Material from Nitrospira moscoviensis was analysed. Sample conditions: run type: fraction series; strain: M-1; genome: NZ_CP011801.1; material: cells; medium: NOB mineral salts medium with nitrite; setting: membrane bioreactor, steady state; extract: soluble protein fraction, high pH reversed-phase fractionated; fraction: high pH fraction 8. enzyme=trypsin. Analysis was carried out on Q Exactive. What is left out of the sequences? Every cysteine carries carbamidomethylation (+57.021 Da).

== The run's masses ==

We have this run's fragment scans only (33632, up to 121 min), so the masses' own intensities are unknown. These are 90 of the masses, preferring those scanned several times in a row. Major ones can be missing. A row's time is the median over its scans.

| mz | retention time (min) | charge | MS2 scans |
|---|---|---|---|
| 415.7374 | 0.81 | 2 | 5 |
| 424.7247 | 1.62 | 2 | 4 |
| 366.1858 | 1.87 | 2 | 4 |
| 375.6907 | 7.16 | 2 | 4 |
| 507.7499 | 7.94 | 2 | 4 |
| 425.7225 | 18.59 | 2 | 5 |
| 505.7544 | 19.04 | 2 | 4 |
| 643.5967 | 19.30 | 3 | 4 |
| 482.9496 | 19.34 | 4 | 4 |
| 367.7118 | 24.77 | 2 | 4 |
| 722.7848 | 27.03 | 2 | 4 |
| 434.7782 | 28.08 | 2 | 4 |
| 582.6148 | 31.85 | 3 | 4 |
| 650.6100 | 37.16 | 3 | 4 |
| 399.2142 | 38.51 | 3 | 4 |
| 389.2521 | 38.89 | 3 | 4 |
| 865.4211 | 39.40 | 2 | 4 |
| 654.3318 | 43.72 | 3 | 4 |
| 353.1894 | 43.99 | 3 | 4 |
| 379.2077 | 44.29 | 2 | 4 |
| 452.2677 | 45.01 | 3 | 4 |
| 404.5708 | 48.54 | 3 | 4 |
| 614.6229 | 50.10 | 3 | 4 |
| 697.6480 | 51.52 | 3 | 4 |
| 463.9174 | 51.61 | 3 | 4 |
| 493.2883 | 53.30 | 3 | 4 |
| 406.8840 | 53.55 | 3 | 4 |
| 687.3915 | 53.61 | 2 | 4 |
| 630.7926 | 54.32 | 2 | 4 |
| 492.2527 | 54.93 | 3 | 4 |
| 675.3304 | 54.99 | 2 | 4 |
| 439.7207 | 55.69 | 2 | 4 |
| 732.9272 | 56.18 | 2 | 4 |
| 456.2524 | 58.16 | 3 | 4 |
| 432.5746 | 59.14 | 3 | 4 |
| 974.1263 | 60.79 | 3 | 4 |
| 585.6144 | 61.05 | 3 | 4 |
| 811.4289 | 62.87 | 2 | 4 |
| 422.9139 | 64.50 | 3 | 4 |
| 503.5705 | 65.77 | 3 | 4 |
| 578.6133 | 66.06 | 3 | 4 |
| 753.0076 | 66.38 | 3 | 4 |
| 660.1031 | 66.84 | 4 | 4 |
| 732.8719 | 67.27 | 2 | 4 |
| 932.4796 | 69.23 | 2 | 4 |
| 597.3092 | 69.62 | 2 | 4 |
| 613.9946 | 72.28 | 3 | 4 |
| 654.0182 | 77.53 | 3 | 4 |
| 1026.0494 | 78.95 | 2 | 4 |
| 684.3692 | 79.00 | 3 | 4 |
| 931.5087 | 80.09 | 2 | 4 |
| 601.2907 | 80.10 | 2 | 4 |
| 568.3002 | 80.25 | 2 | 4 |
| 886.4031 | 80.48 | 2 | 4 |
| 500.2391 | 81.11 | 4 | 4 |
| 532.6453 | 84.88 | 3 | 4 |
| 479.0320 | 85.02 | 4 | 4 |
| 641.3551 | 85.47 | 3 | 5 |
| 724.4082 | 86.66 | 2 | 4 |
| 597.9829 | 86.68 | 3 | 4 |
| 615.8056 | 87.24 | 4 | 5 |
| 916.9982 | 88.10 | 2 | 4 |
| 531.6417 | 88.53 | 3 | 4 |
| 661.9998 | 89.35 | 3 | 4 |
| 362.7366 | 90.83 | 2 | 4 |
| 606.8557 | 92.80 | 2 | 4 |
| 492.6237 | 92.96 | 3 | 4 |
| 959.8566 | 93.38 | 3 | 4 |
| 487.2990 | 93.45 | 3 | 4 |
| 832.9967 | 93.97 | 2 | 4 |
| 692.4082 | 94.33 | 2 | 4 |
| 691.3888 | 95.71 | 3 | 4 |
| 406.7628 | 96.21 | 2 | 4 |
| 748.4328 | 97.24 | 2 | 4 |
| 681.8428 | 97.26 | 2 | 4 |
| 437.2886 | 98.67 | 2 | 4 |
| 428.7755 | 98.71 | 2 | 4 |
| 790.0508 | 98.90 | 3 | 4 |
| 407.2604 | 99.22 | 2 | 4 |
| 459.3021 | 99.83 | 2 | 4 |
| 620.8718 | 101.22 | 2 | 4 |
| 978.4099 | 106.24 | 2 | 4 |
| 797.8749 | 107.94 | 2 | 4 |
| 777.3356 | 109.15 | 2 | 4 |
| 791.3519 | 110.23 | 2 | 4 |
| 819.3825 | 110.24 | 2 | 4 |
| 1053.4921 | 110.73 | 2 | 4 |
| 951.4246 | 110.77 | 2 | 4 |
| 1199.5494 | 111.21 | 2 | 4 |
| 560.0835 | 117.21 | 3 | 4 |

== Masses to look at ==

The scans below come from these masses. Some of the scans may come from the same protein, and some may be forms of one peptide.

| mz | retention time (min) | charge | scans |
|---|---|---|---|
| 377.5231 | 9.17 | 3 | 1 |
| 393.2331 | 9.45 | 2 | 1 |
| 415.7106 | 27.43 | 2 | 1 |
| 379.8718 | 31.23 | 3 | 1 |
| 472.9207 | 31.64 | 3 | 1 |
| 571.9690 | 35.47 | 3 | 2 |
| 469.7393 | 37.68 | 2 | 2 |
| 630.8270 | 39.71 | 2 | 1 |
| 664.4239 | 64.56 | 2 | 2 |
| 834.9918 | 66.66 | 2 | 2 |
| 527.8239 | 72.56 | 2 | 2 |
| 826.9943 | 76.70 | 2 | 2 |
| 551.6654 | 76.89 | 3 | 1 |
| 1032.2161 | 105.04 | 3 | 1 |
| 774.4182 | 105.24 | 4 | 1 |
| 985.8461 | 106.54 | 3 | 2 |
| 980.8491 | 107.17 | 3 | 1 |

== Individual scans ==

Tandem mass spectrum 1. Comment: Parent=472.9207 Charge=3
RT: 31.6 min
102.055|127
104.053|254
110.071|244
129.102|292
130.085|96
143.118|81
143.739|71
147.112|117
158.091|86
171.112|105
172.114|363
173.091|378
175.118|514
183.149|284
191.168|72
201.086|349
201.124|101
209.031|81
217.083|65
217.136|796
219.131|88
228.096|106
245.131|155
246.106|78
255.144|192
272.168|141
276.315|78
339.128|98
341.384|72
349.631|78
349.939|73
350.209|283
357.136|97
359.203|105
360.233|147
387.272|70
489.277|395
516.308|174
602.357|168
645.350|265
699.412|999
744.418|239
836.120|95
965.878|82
Shortlist:
  MIESTGVPIEGKR (0.99)
Ion assignments: [(175.118, "y1"), (360.233, "y3"), (489.277, "y4"), (602.357, "y5"), (699.412, "y6"), (350.209, "y6 2+"), (245.131, "b2"), (158.091, "y1-NH3"), (217.136, "a2"), (217.083, "int. ES"), (228.096, "int. STG-H2O"), (246.106, "int. STG"), (102.055, "immonium E"), (104.053, "immonium M")]

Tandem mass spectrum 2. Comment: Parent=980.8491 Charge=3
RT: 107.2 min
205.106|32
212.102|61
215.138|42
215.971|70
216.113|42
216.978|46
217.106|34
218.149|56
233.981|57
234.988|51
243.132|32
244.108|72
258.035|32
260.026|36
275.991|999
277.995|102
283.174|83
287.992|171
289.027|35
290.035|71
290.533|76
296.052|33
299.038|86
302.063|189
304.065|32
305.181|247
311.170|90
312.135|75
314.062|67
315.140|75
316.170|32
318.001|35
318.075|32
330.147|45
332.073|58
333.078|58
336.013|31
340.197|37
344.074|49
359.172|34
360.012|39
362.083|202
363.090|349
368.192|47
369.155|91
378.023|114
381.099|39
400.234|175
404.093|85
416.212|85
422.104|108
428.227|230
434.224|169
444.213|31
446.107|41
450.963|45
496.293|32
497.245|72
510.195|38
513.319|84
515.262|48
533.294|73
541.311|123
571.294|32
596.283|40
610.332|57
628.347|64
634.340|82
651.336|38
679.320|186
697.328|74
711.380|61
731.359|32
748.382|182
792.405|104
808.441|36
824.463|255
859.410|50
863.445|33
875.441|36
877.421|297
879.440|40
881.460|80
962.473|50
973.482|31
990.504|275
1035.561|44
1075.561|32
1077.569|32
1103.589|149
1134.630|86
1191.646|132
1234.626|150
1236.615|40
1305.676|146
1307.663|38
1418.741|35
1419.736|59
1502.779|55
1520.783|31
Shortlist:
  LAGWISPVPGGVGPMTIAMLLENTVESAK via the M+2 peak (0.99)
Ion assignments: [(218.149, "y2"), (305.181, "y3"), (434.224, "y4"), (533.294, "y5"), (634.340, "y6"), (748.382, "y7"), (877.421, "y8"), (990.504, "y9"), (1103.589, "y10"), (1234.626, "y11"), (1305.676, "y12"), (1418.741, "y13"), (428.227, "b4"), (541.311, "b5"), (628.347, "b6"), (824.463, "b8"), (1035.561, "b11"), (1134.630, "b12"), (1191.646, "b13"), (1419.736, "b15"), (1520.783, "b16"), (416.212, "y4-H2O"), (731.359, "y7-NH3"), (859.410, "y8-H2O"), (973.482, "y9-NH3"), (610.332, "b6-H2O"), (1502.779, "b16-H2O"), (400.234, "a4"), (513.319, "a5"), (212.102, "int. PGG"), (311.170, "int. VPGG"), (312.135, "int. PMT-H2O"), (316.170, "int. IAM"), (330.147, "int. PMT"), (368.192, "int. PGGVG")]

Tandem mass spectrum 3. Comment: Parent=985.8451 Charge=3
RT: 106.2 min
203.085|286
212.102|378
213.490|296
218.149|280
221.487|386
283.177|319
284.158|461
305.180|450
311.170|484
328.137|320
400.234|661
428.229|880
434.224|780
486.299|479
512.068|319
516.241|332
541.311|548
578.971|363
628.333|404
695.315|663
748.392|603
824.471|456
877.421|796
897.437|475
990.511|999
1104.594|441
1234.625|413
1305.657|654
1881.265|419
Shortlist:
  LAGWISPVPGGVGPM[Oxidation]TIAMLLENTVESAK via the M+1 peak (0.85)
  LAGWISPVP[Oxidation]GGVGPMTIAMLLENTVESAK via the M+1 peak (0.05)
The doubt is over which residue is modified.
Ion assignments, taking the likeliest candidate: [(218.149, "y2"), (305.180, "y3"), (434.224, "y4"), (748.392, "y7"), (877.421, "y8"), (990.511, "y9"), (1234.625, "y11"), (1305.657, "y12"), (428.229, "b4"), (541.311, "b5"), (628.333, "b6"), (824.471, "b8"), (400.234, "a4"), (203.085, "int. AM"), (212.102, "int. PGG"), (284.158, "int. SPV"), (311.170, "int. VPGG")]

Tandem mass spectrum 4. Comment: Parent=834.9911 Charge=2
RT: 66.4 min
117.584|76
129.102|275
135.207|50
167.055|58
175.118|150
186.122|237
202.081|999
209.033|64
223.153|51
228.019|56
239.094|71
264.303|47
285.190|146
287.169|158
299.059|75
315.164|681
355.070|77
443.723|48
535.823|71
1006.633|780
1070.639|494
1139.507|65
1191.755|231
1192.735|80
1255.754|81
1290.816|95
Shortlist:
  SNIVGKPLALM[Oxidation]LLQR (0.90)
Ion assignments: [(175.118, "y1"), (1070.639, "y9"), (535.823, "y9 2+"), (1255.754, "y11"), (202.081, "b2"), (315.164, "b3"), (1006.633, "y9-CH4SO"), (1191.755, "y11-CH4SO"), (1290.816, "y12-CH4SO"), (287.169, "a3"), (186.122, "int. GK"), (285.190, "int. VGK")]

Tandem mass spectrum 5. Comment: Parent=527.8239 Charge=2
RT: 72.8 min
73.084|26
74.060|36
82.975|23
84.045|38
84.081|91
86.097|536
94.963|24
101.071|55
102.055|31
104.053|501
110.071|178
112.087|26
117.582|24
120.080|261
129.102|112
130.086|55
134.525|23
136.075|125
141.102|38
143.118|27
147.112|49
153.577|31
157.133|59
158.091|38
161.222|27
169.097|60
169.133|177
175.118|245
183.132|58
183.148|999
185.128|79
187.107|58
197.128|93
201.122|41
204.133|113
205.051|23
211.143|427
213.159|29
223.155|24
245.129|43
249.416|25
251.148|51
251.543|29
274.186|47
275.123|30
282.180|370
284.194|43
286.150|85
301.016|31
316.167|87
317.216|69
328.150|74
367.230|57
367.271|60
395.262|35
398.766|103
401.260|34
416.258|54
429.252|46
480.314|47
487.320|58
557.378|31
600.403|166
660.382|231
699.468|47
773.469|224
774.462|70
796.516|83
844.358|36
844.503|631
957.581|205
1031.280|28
Shortlist:
  PLALMLLQR (0.99)
Ion assignments: [(175.118, "y1"), (416.258, "y3"), (660.382, "y5"), (773.469, "y6"), (844.503, "y7"), (957.581, "y8"), (211.143, "b2"), (282.180, "b3"), (395.262, "b4"), (158.091, "y1-NH3"), (286.150, "y2-NH3"), (183.148, "a2"), (367.271, "a4"), (157.133, "int. LA-CO"), (185.128, "int. LA"), (245.129, "int. LM"), (316.167, "int. ALM"), (429.252, "int. LALM"), (84.045, "immonium Q-NH3"), (86.097, "immonium L/I"), (101.071, "immonium Q"), (104.053, "immonium M"), (112.087, "immonium R-NH3")]

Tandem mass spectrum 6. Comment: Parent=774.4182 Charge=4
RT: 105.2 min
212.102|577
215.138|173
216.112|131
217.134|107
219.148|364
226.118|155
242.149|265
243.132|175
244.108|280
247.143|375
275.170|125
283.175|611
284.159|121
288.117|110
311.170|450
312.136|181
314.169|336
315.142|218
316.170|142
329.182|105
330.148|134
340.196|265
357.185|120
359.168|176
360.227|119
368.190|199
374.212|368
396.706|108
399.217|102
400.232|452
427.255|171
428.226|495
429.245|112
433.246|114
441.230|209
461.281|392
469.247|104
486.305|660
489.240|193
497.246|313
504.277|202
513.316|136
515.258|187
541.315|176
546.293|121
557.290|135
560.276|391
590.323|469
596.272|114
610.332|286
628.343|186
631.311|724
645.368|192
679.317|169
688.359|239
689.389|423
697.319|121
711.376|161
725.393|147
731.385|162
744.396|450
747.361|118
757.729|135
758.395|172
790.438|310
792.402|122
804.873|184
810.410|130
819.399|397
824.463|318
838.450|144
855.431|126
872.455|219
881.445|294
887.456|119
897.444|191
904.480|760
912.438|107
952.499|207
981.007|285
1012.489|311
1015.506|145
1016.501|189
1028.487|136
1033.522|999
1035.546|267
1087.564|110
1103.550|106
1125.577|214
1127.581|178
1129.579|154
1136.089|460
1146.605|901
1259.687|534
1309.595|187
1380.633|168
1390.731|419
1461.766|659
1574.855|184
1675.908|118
Shortlist:
  LAGWISPVPGGVGPMTIAMLLENTVESAKR (0.90)
Ion assignments: [(461.281, "y4"), (590.323, "y5"), (689.389, "y6"), (790.438, "y7"), (904.480, "y8"), (1033.522, "y9"), (1146.605, "y10"), (1259.687, "y11"), (1390.731, "y12"), (1461.766, "y13"), (731.385, "y13 2+"), (1574.855, "y14"), (1675.908, "y15"), (838.450, "y15 2+"), (952.499, "y17 2+"), (981.007, "y18 2+"), (1087.564, "y21 2+"), (1136.089, "y22 2+"), (757.729, "y22 3+"), (242.149, "b3"), (428.226, "b4"), (541.315, "b5"), (628.343, "b6"), (725.393, "b7"), (824.463, "b8"), (887.456, "y8-NH3"), (1015.506, "y9-H2O"), (1016.501, "y9-NH3"), (1129.579, "y10-NH3"), (1127.581, "y22-NH3 2+"), (610.332, "b6-H2O"), (400.232, "a4"), (513.316, "a5"), (212.102, "int. PGG"), (215.138, "int. TI"), (216.112, "int. GW-CO"), (243.132, "int. LE"), (244.108, "int. GW"), (284.159, "int. SPV"), (288.117, "int. ESA"), (311.170, "int. VPGG"), (312.136, "int. PMT-H2O"), (315.142, "int. AGW"), (330.148, "int. PMT"), (368.190, "int. PGGVG")]

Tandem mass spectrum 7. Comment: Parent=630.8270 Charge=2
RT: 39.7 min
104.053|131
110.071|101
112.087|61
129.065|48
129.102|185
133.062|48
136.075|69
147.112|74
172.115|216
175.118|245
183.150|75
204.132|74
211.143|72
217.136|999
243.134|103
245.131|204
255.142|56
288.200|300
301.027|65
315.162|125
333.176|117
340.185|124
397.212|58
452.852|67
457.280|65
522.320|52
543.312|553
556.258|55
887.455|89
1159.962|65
Relative to scan 1, this peptide measures about 156.10 Da lighter. Recurring here: that scan's b2. Shifted by that mass: scan 1's y3 to 204.132 (y2 here), y4 to 333.176 (y3 here), y6 to 543.312 (y5 here).
Shortlist:
  MIESTGVPIEGK (0.90)
Ion assignments: [(147.112, "y1"), (204.132, "y2"), (333.176, "y3"), (543.312, "y5"), (245.131, "b2"), (129.102, "y1-H2O"), (315.162, "y3-H2O"), (217.136, "a2"), (183.150, "int. PI-CO"), (211.143, "int. PI"), (243.134, "int. IE"), (340.185, "int. PIE"), (104.053, "immonium M")]

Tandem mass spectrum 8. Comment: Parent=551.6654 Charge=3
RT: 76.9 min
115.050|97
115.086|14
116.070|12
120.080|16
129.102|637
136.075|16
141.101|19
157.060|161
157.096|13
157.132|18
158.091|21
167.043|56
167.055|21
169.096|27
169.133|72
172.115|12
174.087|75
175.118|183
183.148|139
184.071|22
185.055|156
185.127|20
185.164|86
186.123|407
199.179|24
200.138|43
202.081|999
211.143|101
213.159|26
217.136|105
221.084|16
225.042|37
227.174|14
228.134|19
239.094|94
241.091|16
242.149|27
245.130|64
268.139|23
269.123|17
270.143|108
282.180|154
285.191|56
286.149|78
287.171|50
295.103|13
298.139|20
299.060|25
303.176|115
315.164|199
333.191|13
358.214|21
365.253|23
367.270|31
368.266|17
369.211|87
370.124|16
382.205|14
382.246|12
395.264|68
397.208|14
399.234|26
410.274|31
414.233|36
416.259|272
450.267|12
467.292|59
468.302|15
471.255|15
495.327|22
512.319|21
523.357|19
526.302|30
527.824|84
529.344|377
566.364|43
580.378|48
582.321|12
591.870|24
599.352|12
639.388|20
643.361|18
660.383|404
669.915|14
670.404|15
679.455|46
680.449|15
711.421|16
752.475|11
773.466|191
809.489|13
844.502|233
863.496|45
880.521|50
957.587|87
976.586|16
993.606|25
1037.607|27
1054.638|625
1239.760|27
Compared with scan 4, the neutral mass is about 15.99 Da lighter. Recurring here: that scan's b2, b3 and y1. Shifted by that mass, divided by the ion's charge: that scan's y9 to 1054.638, y9 2+ to 527.824, y11 to 1239.760.
Shortlist:
  SNIVGKPLALMLLQR (0.99)
Ion assignments: [(175.118, "y1"), (303.176, "y2"), (416.259, "y3"), (529.344, "y4"), (660.383, "y5"), (773.466, "y6"), (844.502, "y7"), (957.587, "y8"), (1054.638, "y9"), (527.824, "y9 2+"), (591.870, "y10 2+"), (1239.760, "y11"), (669.915, "y12 2+"), (202.081, "b2"), (315.164, "b3"), (414.233, "b4"), (471.255, "b5"), (599.352, "b6"), (809.489, "b8"), (880.521, "b9"), (993.606, "b10"), (158.091, "y1-NH3"), (286.149, "y2-NH3"), (399.234, "y3-NH3"), (512.319, "y4-NH3"), (643.361, "y5-NH3"), (1037.607, "y9-NH3"), (184.071, "b2-H2O"), (185.055, "b2-NH3"), (298.139, "b3-NH3"), (397.208, "b4-NH3"), (582.321, "b6-NH3"), (863.496, "b9-NH3"), (976.586, "b10-NH3"), (174.087, "a2"), (287.171, "a3"), (129.102, "int. VG-CO"), (157.096, "int. VG"), (157.132, "int. LA-CO"), (183.148, "int. PL-CO"), (185.127, "int. LA"), (185.164, "int. IV-CO"), (186.123, "int. GK"), (199.179, "int. LL-CO"), (200.138, "int. NI-CO"), (211.143, "int. PL"), (213.159, "int. IV"), (217.136, "int. LM-CO"), (227.174, "int. LL"), (228.134, "int. NI"), (242.149, "int. LQ"), (245.130, "int. LM"), (282.180, "int. PLA"), (285.191, "int. VGK"), (358.214, "int. LML"), (382.246, "int. VGKP"), (395.264, "int. PLAL"), (410.274, "int. KPLA"), (526.302, "int. PLALM"), (639.388, "int. PLALML")]

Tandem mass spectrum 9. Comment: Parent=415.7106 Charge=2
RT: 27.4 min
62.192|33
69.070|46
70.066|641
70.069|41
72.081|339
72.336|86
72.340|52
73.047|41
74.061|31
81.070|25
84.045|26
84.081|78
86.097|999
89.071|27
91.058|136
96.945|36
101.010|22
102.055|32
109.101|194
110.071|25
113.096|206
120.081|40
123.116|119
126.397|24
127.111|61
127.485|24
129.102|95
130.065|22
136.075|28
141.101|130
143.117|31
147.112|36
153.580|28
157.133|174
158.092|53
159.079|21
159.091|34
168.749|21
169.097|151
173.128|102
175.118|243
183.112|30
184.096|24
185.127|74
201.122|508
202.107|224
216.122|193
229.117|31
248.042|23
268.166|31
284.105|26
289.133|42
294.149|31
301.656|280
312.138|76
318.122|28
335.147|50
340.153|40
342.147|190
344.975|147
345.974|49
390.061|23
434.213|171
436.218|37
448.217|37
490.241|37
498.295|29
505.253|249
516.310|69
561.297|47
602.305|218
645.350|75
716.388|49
Shortlist:
  DLPAVCR (0.99)
Ion assignments: [(175.118, "y1"), (335.147, "y2"), (434.213, "y3"), (505.253, "y4"), (602.305, "y5"), (301.656, "y5 2+"), (229.117, "b2"), (158.092, "y1-NH3"), (318.122, "y2-NH3"), (201.122, "a2"), (141.101, "int. PA-CO"), (169.097, "int. PA"), (268.166, "int. PAV"), (70.066, "immonium P"), (72.081, "immonium V"), (86.097, "immonium L/I")]

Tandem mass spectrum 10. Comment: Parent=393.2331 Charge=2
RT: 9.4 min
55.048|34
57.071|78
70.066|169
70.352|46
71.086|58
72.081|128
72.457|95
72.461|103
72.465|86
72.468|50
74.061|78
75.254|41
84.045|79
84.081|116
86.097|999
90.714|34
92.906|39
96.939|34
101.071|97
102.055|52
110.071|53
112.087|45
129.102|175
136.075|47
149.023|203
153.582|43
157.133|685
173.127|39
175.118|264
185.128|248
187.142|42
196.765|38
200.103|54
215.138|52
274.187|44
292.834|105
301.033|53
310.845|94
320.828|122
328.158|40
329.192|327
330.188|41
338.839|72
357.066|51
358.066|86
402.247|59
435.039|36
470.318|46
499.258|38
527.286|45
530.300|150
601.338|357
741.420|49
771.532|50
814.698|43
Shortlist:
  ALAQQVR (0.98)
Ion assignments: [(175.118, "y1"), (274.187, "y2"), (402.247, "y3"), (530.300, "y4"), (601.338, "y5"), (185.128, "b2"), (157.133, "a2"), (200.103, "int. AQ"), (328.158, "int. AQQ"), (72.081, "immonium V"), (84.045, "immonium Q-NH3"), (86.097, "immonium L/I"), (101.071, "immonium Q"), (112.087, "immonium R-NH3")]

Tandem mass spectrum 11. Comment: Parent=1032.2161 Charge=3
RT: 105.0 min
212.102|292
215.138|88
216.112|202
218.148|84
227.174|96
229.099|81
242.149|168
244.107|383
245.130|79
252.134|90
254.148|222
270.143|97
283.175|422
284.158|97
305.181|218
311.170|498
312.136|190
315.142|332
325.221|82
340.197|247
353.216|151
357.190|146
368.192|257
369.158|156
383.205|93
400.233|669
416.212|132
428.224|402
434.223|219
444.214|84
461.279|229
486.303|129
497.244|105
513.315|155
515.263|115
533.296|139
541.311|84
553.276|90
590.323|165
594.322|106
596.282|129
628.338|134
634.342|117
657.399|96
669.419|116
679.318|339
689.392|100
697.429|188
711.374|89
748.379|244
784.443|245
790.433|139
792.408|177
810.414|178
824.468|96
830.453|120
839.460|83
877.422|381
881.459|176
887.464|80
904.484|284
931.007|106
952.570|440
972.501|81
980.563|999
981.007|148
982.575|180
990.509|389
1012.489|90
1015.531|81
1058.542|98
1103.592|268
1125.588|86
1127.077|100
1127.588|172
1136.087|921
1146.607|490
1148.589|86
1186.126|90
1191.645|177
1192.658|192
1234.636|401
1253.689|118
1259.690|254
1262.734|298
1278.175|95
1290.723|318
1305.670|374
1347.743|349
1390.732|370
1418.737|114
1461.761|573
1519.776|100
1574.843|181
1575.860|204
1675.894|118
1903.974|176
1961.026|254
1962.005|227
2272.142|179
Same neutral mass as scan 6, in a different charge state and at about the same time. The peaks in common include that scan's y10, y11, y12, y13, y14, y15, y18 2+ and y22 2+.
Shortlist:
  LAGWISPVPGGVGPMTIAMLLENTVESAKR (0.99)
Ion assignments: [(461.279, "y4"), (590.323, "y5"), (689.392, "y6"), (790.433, "y7"), (904.484, "y8"), (1146.607, "y10"), (1259.690, "y11"), (1390.732, "y12"), (1461.761, "y13"), (1574.843, "y14"), (1675.894, "y15"), (1903.974, "y17"), (1961.026, "y18"), (981.007, "y18 2+"), (1136.087, "y22 2+"), (242.149, "b3"), (428.224, "b4"), (541.311, "b5"), (628.338, "b6"), (824.468, "b8"), (1191.645, "b13"), (887.464, "y8-NH3"), (972.501, "y18-NH3 2+"), (1127.077, "y22-H2O 2+"), (1127.588, "y22-NH3 2+"), (1418.737, "y27-NH3 2+"), (400.233, "a4"), (513.315, "a5"), (212.102, "int. PGG"), (254.148, "int. VPG"), (284.158, "int. SPV"), (311.170, "int. VPGG"), (315.142, "int. AGW"), (357.190, "int. GWI"), (368.192, "int. PGGVG"), (416.212, "int. ESAK")]

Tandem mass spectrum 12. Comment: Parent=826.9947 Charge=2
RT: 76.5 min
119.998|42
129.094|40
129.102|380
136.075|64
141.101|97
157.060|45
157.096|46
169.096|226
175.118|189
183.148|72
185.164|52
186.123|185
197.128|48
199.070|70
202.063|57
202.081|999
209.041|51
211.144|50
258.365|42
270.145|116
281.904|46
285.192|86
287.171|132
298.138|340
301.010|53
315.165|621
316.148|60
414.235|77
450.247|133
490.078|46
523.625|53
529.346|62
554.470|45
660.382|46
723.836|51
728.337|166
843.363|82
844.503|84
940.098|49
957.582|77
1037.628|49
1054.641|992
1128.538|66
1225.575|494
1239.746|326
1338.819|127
The same neutral mass as scan 8, at another charge and at about the same time. Recurring here: scan 8's b4, y1, y4, y5, y7, y8, y9 and y11.
Shortlist:
  SNIVGKPLALMLLQR (0.99)
Ion assignments: [(175.118, "y1"), (529.346, "y4"), (660.382, "y5"), (844.503, "y7"), (957.582, "y8"), (1054.641, "y9"), (1239.746, "y11"), (1338.819, "y12"), (202.081, "b2"), (315.165, "b3"), (414.235, "b4"), (1037.628, "y9-NH3"), (298.138, "b3-NH3"), (287.171, "a3"), (129.102, "int. VG-CO"), (157.096, "int. VG"), (183.148, "int. PL-CO"), (186.123, "int. GK"), (211.144, "int. PL"), (285.192, "int. VGK")]
Further peaks fit a co-eluting peptide: VSEIPATIDYDAFGR [z=2] - b3 316.148, y6 728.337, y7 843.363, y11 1225.575

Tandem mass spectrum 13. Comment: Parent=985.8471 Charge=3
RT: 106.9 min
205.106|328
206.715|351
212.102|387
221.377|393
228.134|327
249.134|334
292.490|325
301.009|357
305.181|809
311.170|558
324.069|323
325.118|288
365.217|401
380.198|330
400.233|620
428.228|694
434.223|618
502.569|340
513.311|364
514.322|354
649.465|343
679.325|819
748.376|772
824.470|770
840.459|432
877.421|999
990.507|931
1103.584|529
Shortlist:
  LAGWISPVPGGVGPMTIAM[Oxidation]LLENTVESAK via the M+1 peak (0.55)
  LAGWISPVPGGVGPM[Oxidation]TIAMLLENTVESAK via the M+1 peak (0.35)
  something else (0.10)
The doubt is over which residue is modified.
Ion assignments, taking the likeliest candidate: [(305.181, "y3"), (434.223, "y4"), (748.376, "y7"), (877.421, "y8"), (990.507, "y9"), (1103.584, "y10"), (428.228, "b4"), (824.470, "b8"), (400.233, "a4"), (212.102, "int. PGG"), (311.170, "int. VPGG")]

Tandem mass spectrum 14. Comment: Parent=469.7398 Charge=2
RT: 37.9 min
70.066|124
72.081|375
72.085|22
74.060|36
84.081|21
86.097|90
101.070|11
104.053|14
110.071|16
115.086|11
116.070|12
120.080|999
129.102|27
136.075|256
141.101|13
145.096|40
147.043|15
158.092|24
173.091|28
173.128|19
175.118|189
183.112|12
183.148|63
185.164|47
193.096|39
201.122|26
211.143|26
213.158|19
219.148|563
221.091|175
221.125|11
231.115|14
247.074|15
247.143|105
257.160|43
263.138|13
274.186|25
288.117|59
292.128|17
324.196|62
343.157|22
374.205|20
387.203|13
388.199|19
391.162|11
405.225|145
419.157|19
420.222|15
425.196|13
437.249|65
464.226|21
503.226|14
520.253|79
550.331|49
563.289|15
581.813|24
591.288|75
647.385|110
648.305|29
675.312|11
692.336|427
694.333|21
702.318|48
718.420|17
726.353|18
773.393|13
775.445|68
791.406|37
Shortlist:
  FVTADMVR (0.99)
Ion assignments: [(175.118, "y1"), (274.186, "y2"), (405.225, "y3"), (520.253, "y4"), (591.288, "y5"), (692.336, "y6"), (791.406, "y7"), (247.143, "b2"), (158.092, "y1-NH3"), (257.160, "y2-NH3"), (388.199, "y3-NH3"), (503.226, "y4-NH3"), (675.312, "y6-NH3"), (773.393, "y7-H2O"), (387.203, "y7-H2O 2+"), (219.148, "a2"), (145.096, "int. TA-CO"), (173.091, "int. TA"), (173.128, "int. VT-CO"), (183.112, "int. VT-H2O"), (201.122, "int. VT"), (231.115, "int. MV"), (247.074, "int. DM"), (288.117, "int. TAD"), (419.157, "int. TADM"), (72.081, "immonium V"), (74.060, "immonium T"), (104.053, "immonium M"), (120.080, "immonium F")]
Further peaks fit a co-eluting peptide: YGAPIYVR [z=2] - b2 221.091, b3 292.128, y3 437.249, y4 550.331, y5 647.385, y6 718.420, y7 775.445

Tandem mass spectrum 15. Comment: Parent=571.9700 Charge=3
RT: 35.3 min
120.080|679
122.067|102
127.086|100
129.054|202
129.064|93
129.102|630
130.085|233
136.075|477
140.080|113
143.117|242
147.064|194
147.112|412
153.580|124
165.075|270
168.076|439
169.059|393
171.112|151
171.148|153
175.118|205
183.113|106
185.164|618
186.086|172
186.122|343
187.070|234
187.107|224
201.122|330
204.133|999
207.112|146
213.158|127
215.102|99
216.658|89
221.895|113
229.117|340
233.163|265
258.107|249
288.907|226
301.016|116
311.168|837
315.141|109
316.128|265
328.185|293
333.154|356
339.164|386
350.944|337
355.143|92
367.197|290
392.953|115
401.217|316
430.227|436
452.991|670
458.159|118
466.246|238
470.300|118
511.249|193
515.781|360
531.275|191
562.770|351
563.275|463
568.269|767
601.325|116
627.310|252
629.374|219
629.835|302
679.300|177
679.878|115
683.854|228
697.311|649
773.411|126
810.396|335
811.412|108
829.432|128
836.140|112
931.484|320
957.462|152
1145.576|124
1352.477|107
Shortlist:
  EGAVVIDVGTNKTPEGK (0.99)
Ion assignments: [(147.112, "y1"), (204.133, "y2"), (430.227, "y4"), (531.275, "y5"), (773.411, "y7"), (931.484, "y9"), (466.246, "y9 2+"), (515.781, "y10 2+"), (1145.576, "y11"), (629.835, "y12 2+"), (187.070, "b2"), (258.107, "b3"), (129.102, "y1-H2O"), (130.085, "y1-NH3"), (186.122, "y2-H2O"), (187.107, "y2-NH3"), (169.059, "b2-H2O"), (339.164, "b4-H2O"), (328.185, "int. VID")]
Further peaks fit a co-eluting peptide: QGFIEGGSYGK [z=2] - b2 186.086, b3 333.154, y3 367.197, y5 511.249, y6 568.269, y7 697.311, y8 810.396, y9 957.462

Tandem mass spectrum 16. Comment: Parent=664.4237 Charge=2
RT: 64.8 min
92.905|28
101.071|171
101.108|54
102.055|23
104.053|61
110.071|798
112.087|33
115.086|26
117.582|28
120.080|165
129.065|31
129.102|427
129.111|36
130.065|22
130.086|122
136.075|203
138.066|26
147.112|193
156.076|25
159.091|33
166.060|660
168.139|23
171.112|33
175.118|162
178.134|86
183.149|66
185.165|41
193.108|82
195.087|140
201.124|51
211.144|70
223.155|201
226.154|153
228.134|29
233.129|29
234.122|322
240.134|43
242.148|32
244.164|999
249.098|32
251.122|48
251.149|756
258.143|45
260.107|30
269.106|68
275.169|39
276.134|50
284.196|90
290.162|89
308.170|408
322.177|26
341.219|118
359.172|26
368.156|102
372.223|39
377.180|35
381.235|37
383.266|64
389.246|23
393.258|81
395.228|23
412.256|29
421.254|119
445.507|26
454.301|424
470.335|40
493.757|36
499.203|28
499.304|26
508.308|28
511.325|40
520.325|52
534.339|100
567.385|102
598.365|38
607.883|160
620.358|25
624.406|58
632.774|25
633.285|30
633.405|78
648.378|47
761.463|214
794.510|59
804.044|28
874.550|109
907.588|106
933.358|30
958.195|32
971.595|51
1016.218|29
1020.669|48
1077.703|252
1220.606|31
Shortlist:
  IHGILVQLPLPK (0.99)
Ion assignments: [(147.112, "y1"), (244.164, "y2"), (454.301, "y4"), (567.385, "y5"), (794.510, "y7"), (907.588, "y8"), (1020.669, "y9"), (1077.703, "y10"), (607.883, "y11 2+"), (251.149, "b2"), (308.170, "b3"), (421.254, "b4"), (534.339, "b5"), (633.405, "b6"), (761.463, "b7"), (381.235, "b7 2+"), (874.550, "b8"), (971.595, "b9"), (129.102, "y1-H2O"), (130.086, "y1-NH3"), (226.154, "y2-H2O"), (389.246, "y7-NH3 2+"), (290.162, "b3-H2O"), (223.155, "a2"), (393.258, "a4"), (171.112, "int. GI"), (183.149, "int. LP-CO"), (195.087, "int. HG"), (211.144, "int. LP"), (228.134, "int. VQ"), (242.148, "int. QL"), (284.196, "int. GIL"), (341.219, "int. LVQ"), (383.266, "int. GILV"), (101.071, "immonium Q"), (101.108, "immonium K"), (110.071, "immonium H")]

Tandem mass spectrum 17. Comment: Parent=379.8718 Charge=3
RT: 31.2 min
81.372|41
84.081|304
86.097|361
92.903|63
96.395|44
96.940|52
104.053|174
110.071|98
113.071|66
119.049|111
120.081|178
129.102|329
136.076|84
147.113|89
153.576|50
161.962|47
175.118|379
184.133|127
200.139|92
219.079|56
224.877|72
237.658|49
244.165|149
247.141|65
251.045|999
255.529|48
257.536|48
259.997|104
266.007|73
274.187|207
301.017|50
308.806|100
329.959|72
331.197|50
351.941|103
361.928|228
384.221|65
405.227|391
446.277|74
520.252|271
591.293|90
Relative to scan 14, the neutral mass is about 199.13 Da heavier. The peaks in common include scan 14's y1, y2, y3, y4 and y5. Moved by the same mass: scan 14's b2 to 446.277 (b4 here).
Shortlist:
  AKFVTADMVR (0.99)
Ion assignments: [(175.118, "y1"), (274.187, "y2"), (405.227, "y3"), (520.252, "y4"), (591.293, "y5"), (200.139, "b2"), (446.277, "b4"), (84.081, "immonium K-NH3"), (104.053, "immonium M"), (120.081, "immonium F")]

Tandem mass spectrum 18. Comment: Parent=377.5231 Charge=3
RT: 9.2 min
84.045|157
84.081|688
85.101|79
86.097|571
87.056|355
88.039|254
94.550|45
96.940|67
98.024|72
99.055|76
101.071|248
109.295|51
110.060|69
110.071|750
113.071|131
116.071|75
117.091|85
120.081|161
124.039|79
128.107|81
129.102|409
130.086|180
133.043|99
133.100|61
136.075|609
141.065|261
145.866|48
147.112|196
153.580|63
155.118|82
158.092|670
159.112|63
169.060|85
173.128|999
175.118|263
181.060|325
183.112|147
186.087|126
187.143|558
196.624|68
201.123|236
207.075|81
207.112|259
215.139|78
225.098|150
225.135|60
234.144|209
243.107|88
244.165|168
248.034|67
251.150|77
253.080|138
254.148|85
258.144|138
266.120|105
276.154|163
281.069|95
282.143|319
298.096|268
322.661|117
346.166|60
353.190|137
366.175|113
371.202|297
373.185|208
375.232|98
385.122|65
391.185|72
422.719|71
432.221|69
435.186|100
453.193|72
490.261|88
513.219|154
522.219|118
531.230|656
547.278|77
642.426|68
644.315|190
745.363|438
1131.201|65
Shortlist:
  NATVTICHSK (0.99)
Ion assignments: [(147.112, "y1"), (234.144, "y2"), (371.202, "y3"), (531.230, "y4"), (266.120, "y4 2+"), (644.315, "y5"), (322.661, "y5 2+"), (745.363, "y6"), (373.185, "y6 2+"), (422.719, "y7 2+"), (186.087, "b2"), (129.102, "y1-H2O"), (130.086, "y1-NH3"), (353.190, "y3-H2O"), (513.219, "y4-H2O"), (169.060, "b2-NH3"), (87.056, "a1"), (158.092, "a2"), (84.081, "immonium K-NH3"), (86.097, "immonium L/I"), (110.071, "immonium H"), (133.043, "immonium C(cam)")]

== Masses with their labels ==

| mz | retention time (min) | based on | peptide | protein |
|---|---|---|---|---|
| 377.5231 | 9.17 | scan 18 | NATVTICHSK | folD |
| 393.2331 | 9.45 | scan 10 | ALAQQVR | folD |
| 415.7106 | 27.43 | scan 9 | DLPAVCR | folD |
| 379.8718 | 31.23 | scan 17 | AKFVTADMVR | folD |
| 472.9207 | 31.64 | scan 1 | MIESTGVPIEGKR | folD |
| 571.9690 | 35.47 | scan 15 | EGAVVIDVGTNKTPEGK | folD |
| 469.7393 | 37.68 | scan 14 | FVTADMVR | folD |
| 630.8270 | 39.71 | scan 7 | MIESTGVPIEGK | folD |
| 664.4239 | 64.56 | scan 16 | IHGILVQLPLPK | folD |
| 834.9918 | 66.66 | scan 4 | SNIVGKPLALM[Oxidation]LLQR | folD |
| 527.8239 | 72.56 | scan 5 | PLALMLLQR | folD |
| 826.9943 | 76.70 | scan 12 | SNIVGKPLALMLLQR | folD |
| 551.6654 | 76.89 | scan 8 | SNIVGKPLALMLLQR | folD |
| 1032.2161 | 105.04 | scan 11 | LAGWISPVPGGVGPMTIAMLLENTVESAKR | folD |
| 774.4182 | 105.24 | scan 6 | LAGWISPVPGGVGPMTIAMLLENTVESAKR | folD |
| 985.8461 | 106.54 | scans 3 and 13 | LAGWISPVPGGVGPM[Oxidation]TIAMLLENTVESAK via the M+1 peak (site uncertain) | folD |
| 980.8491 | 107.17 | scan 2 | LAGWISPVPGGVGPMTIAMLLENTVESAK via the M+2 peak | folD |

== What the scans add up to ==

- Scans 1, 2, 3, 4, 5, 6, 7, 8, 9, 10, 11, 12, 13, 14, 15, 16, 17 and 18: 13 peptides of Bifunctional protein FolD (folD, A0A0K2G8C4). These scans cover residues 10-16, 92-103, 149-161, 168-192, 195-201, 213-239 and 252-281 of its 286 residues.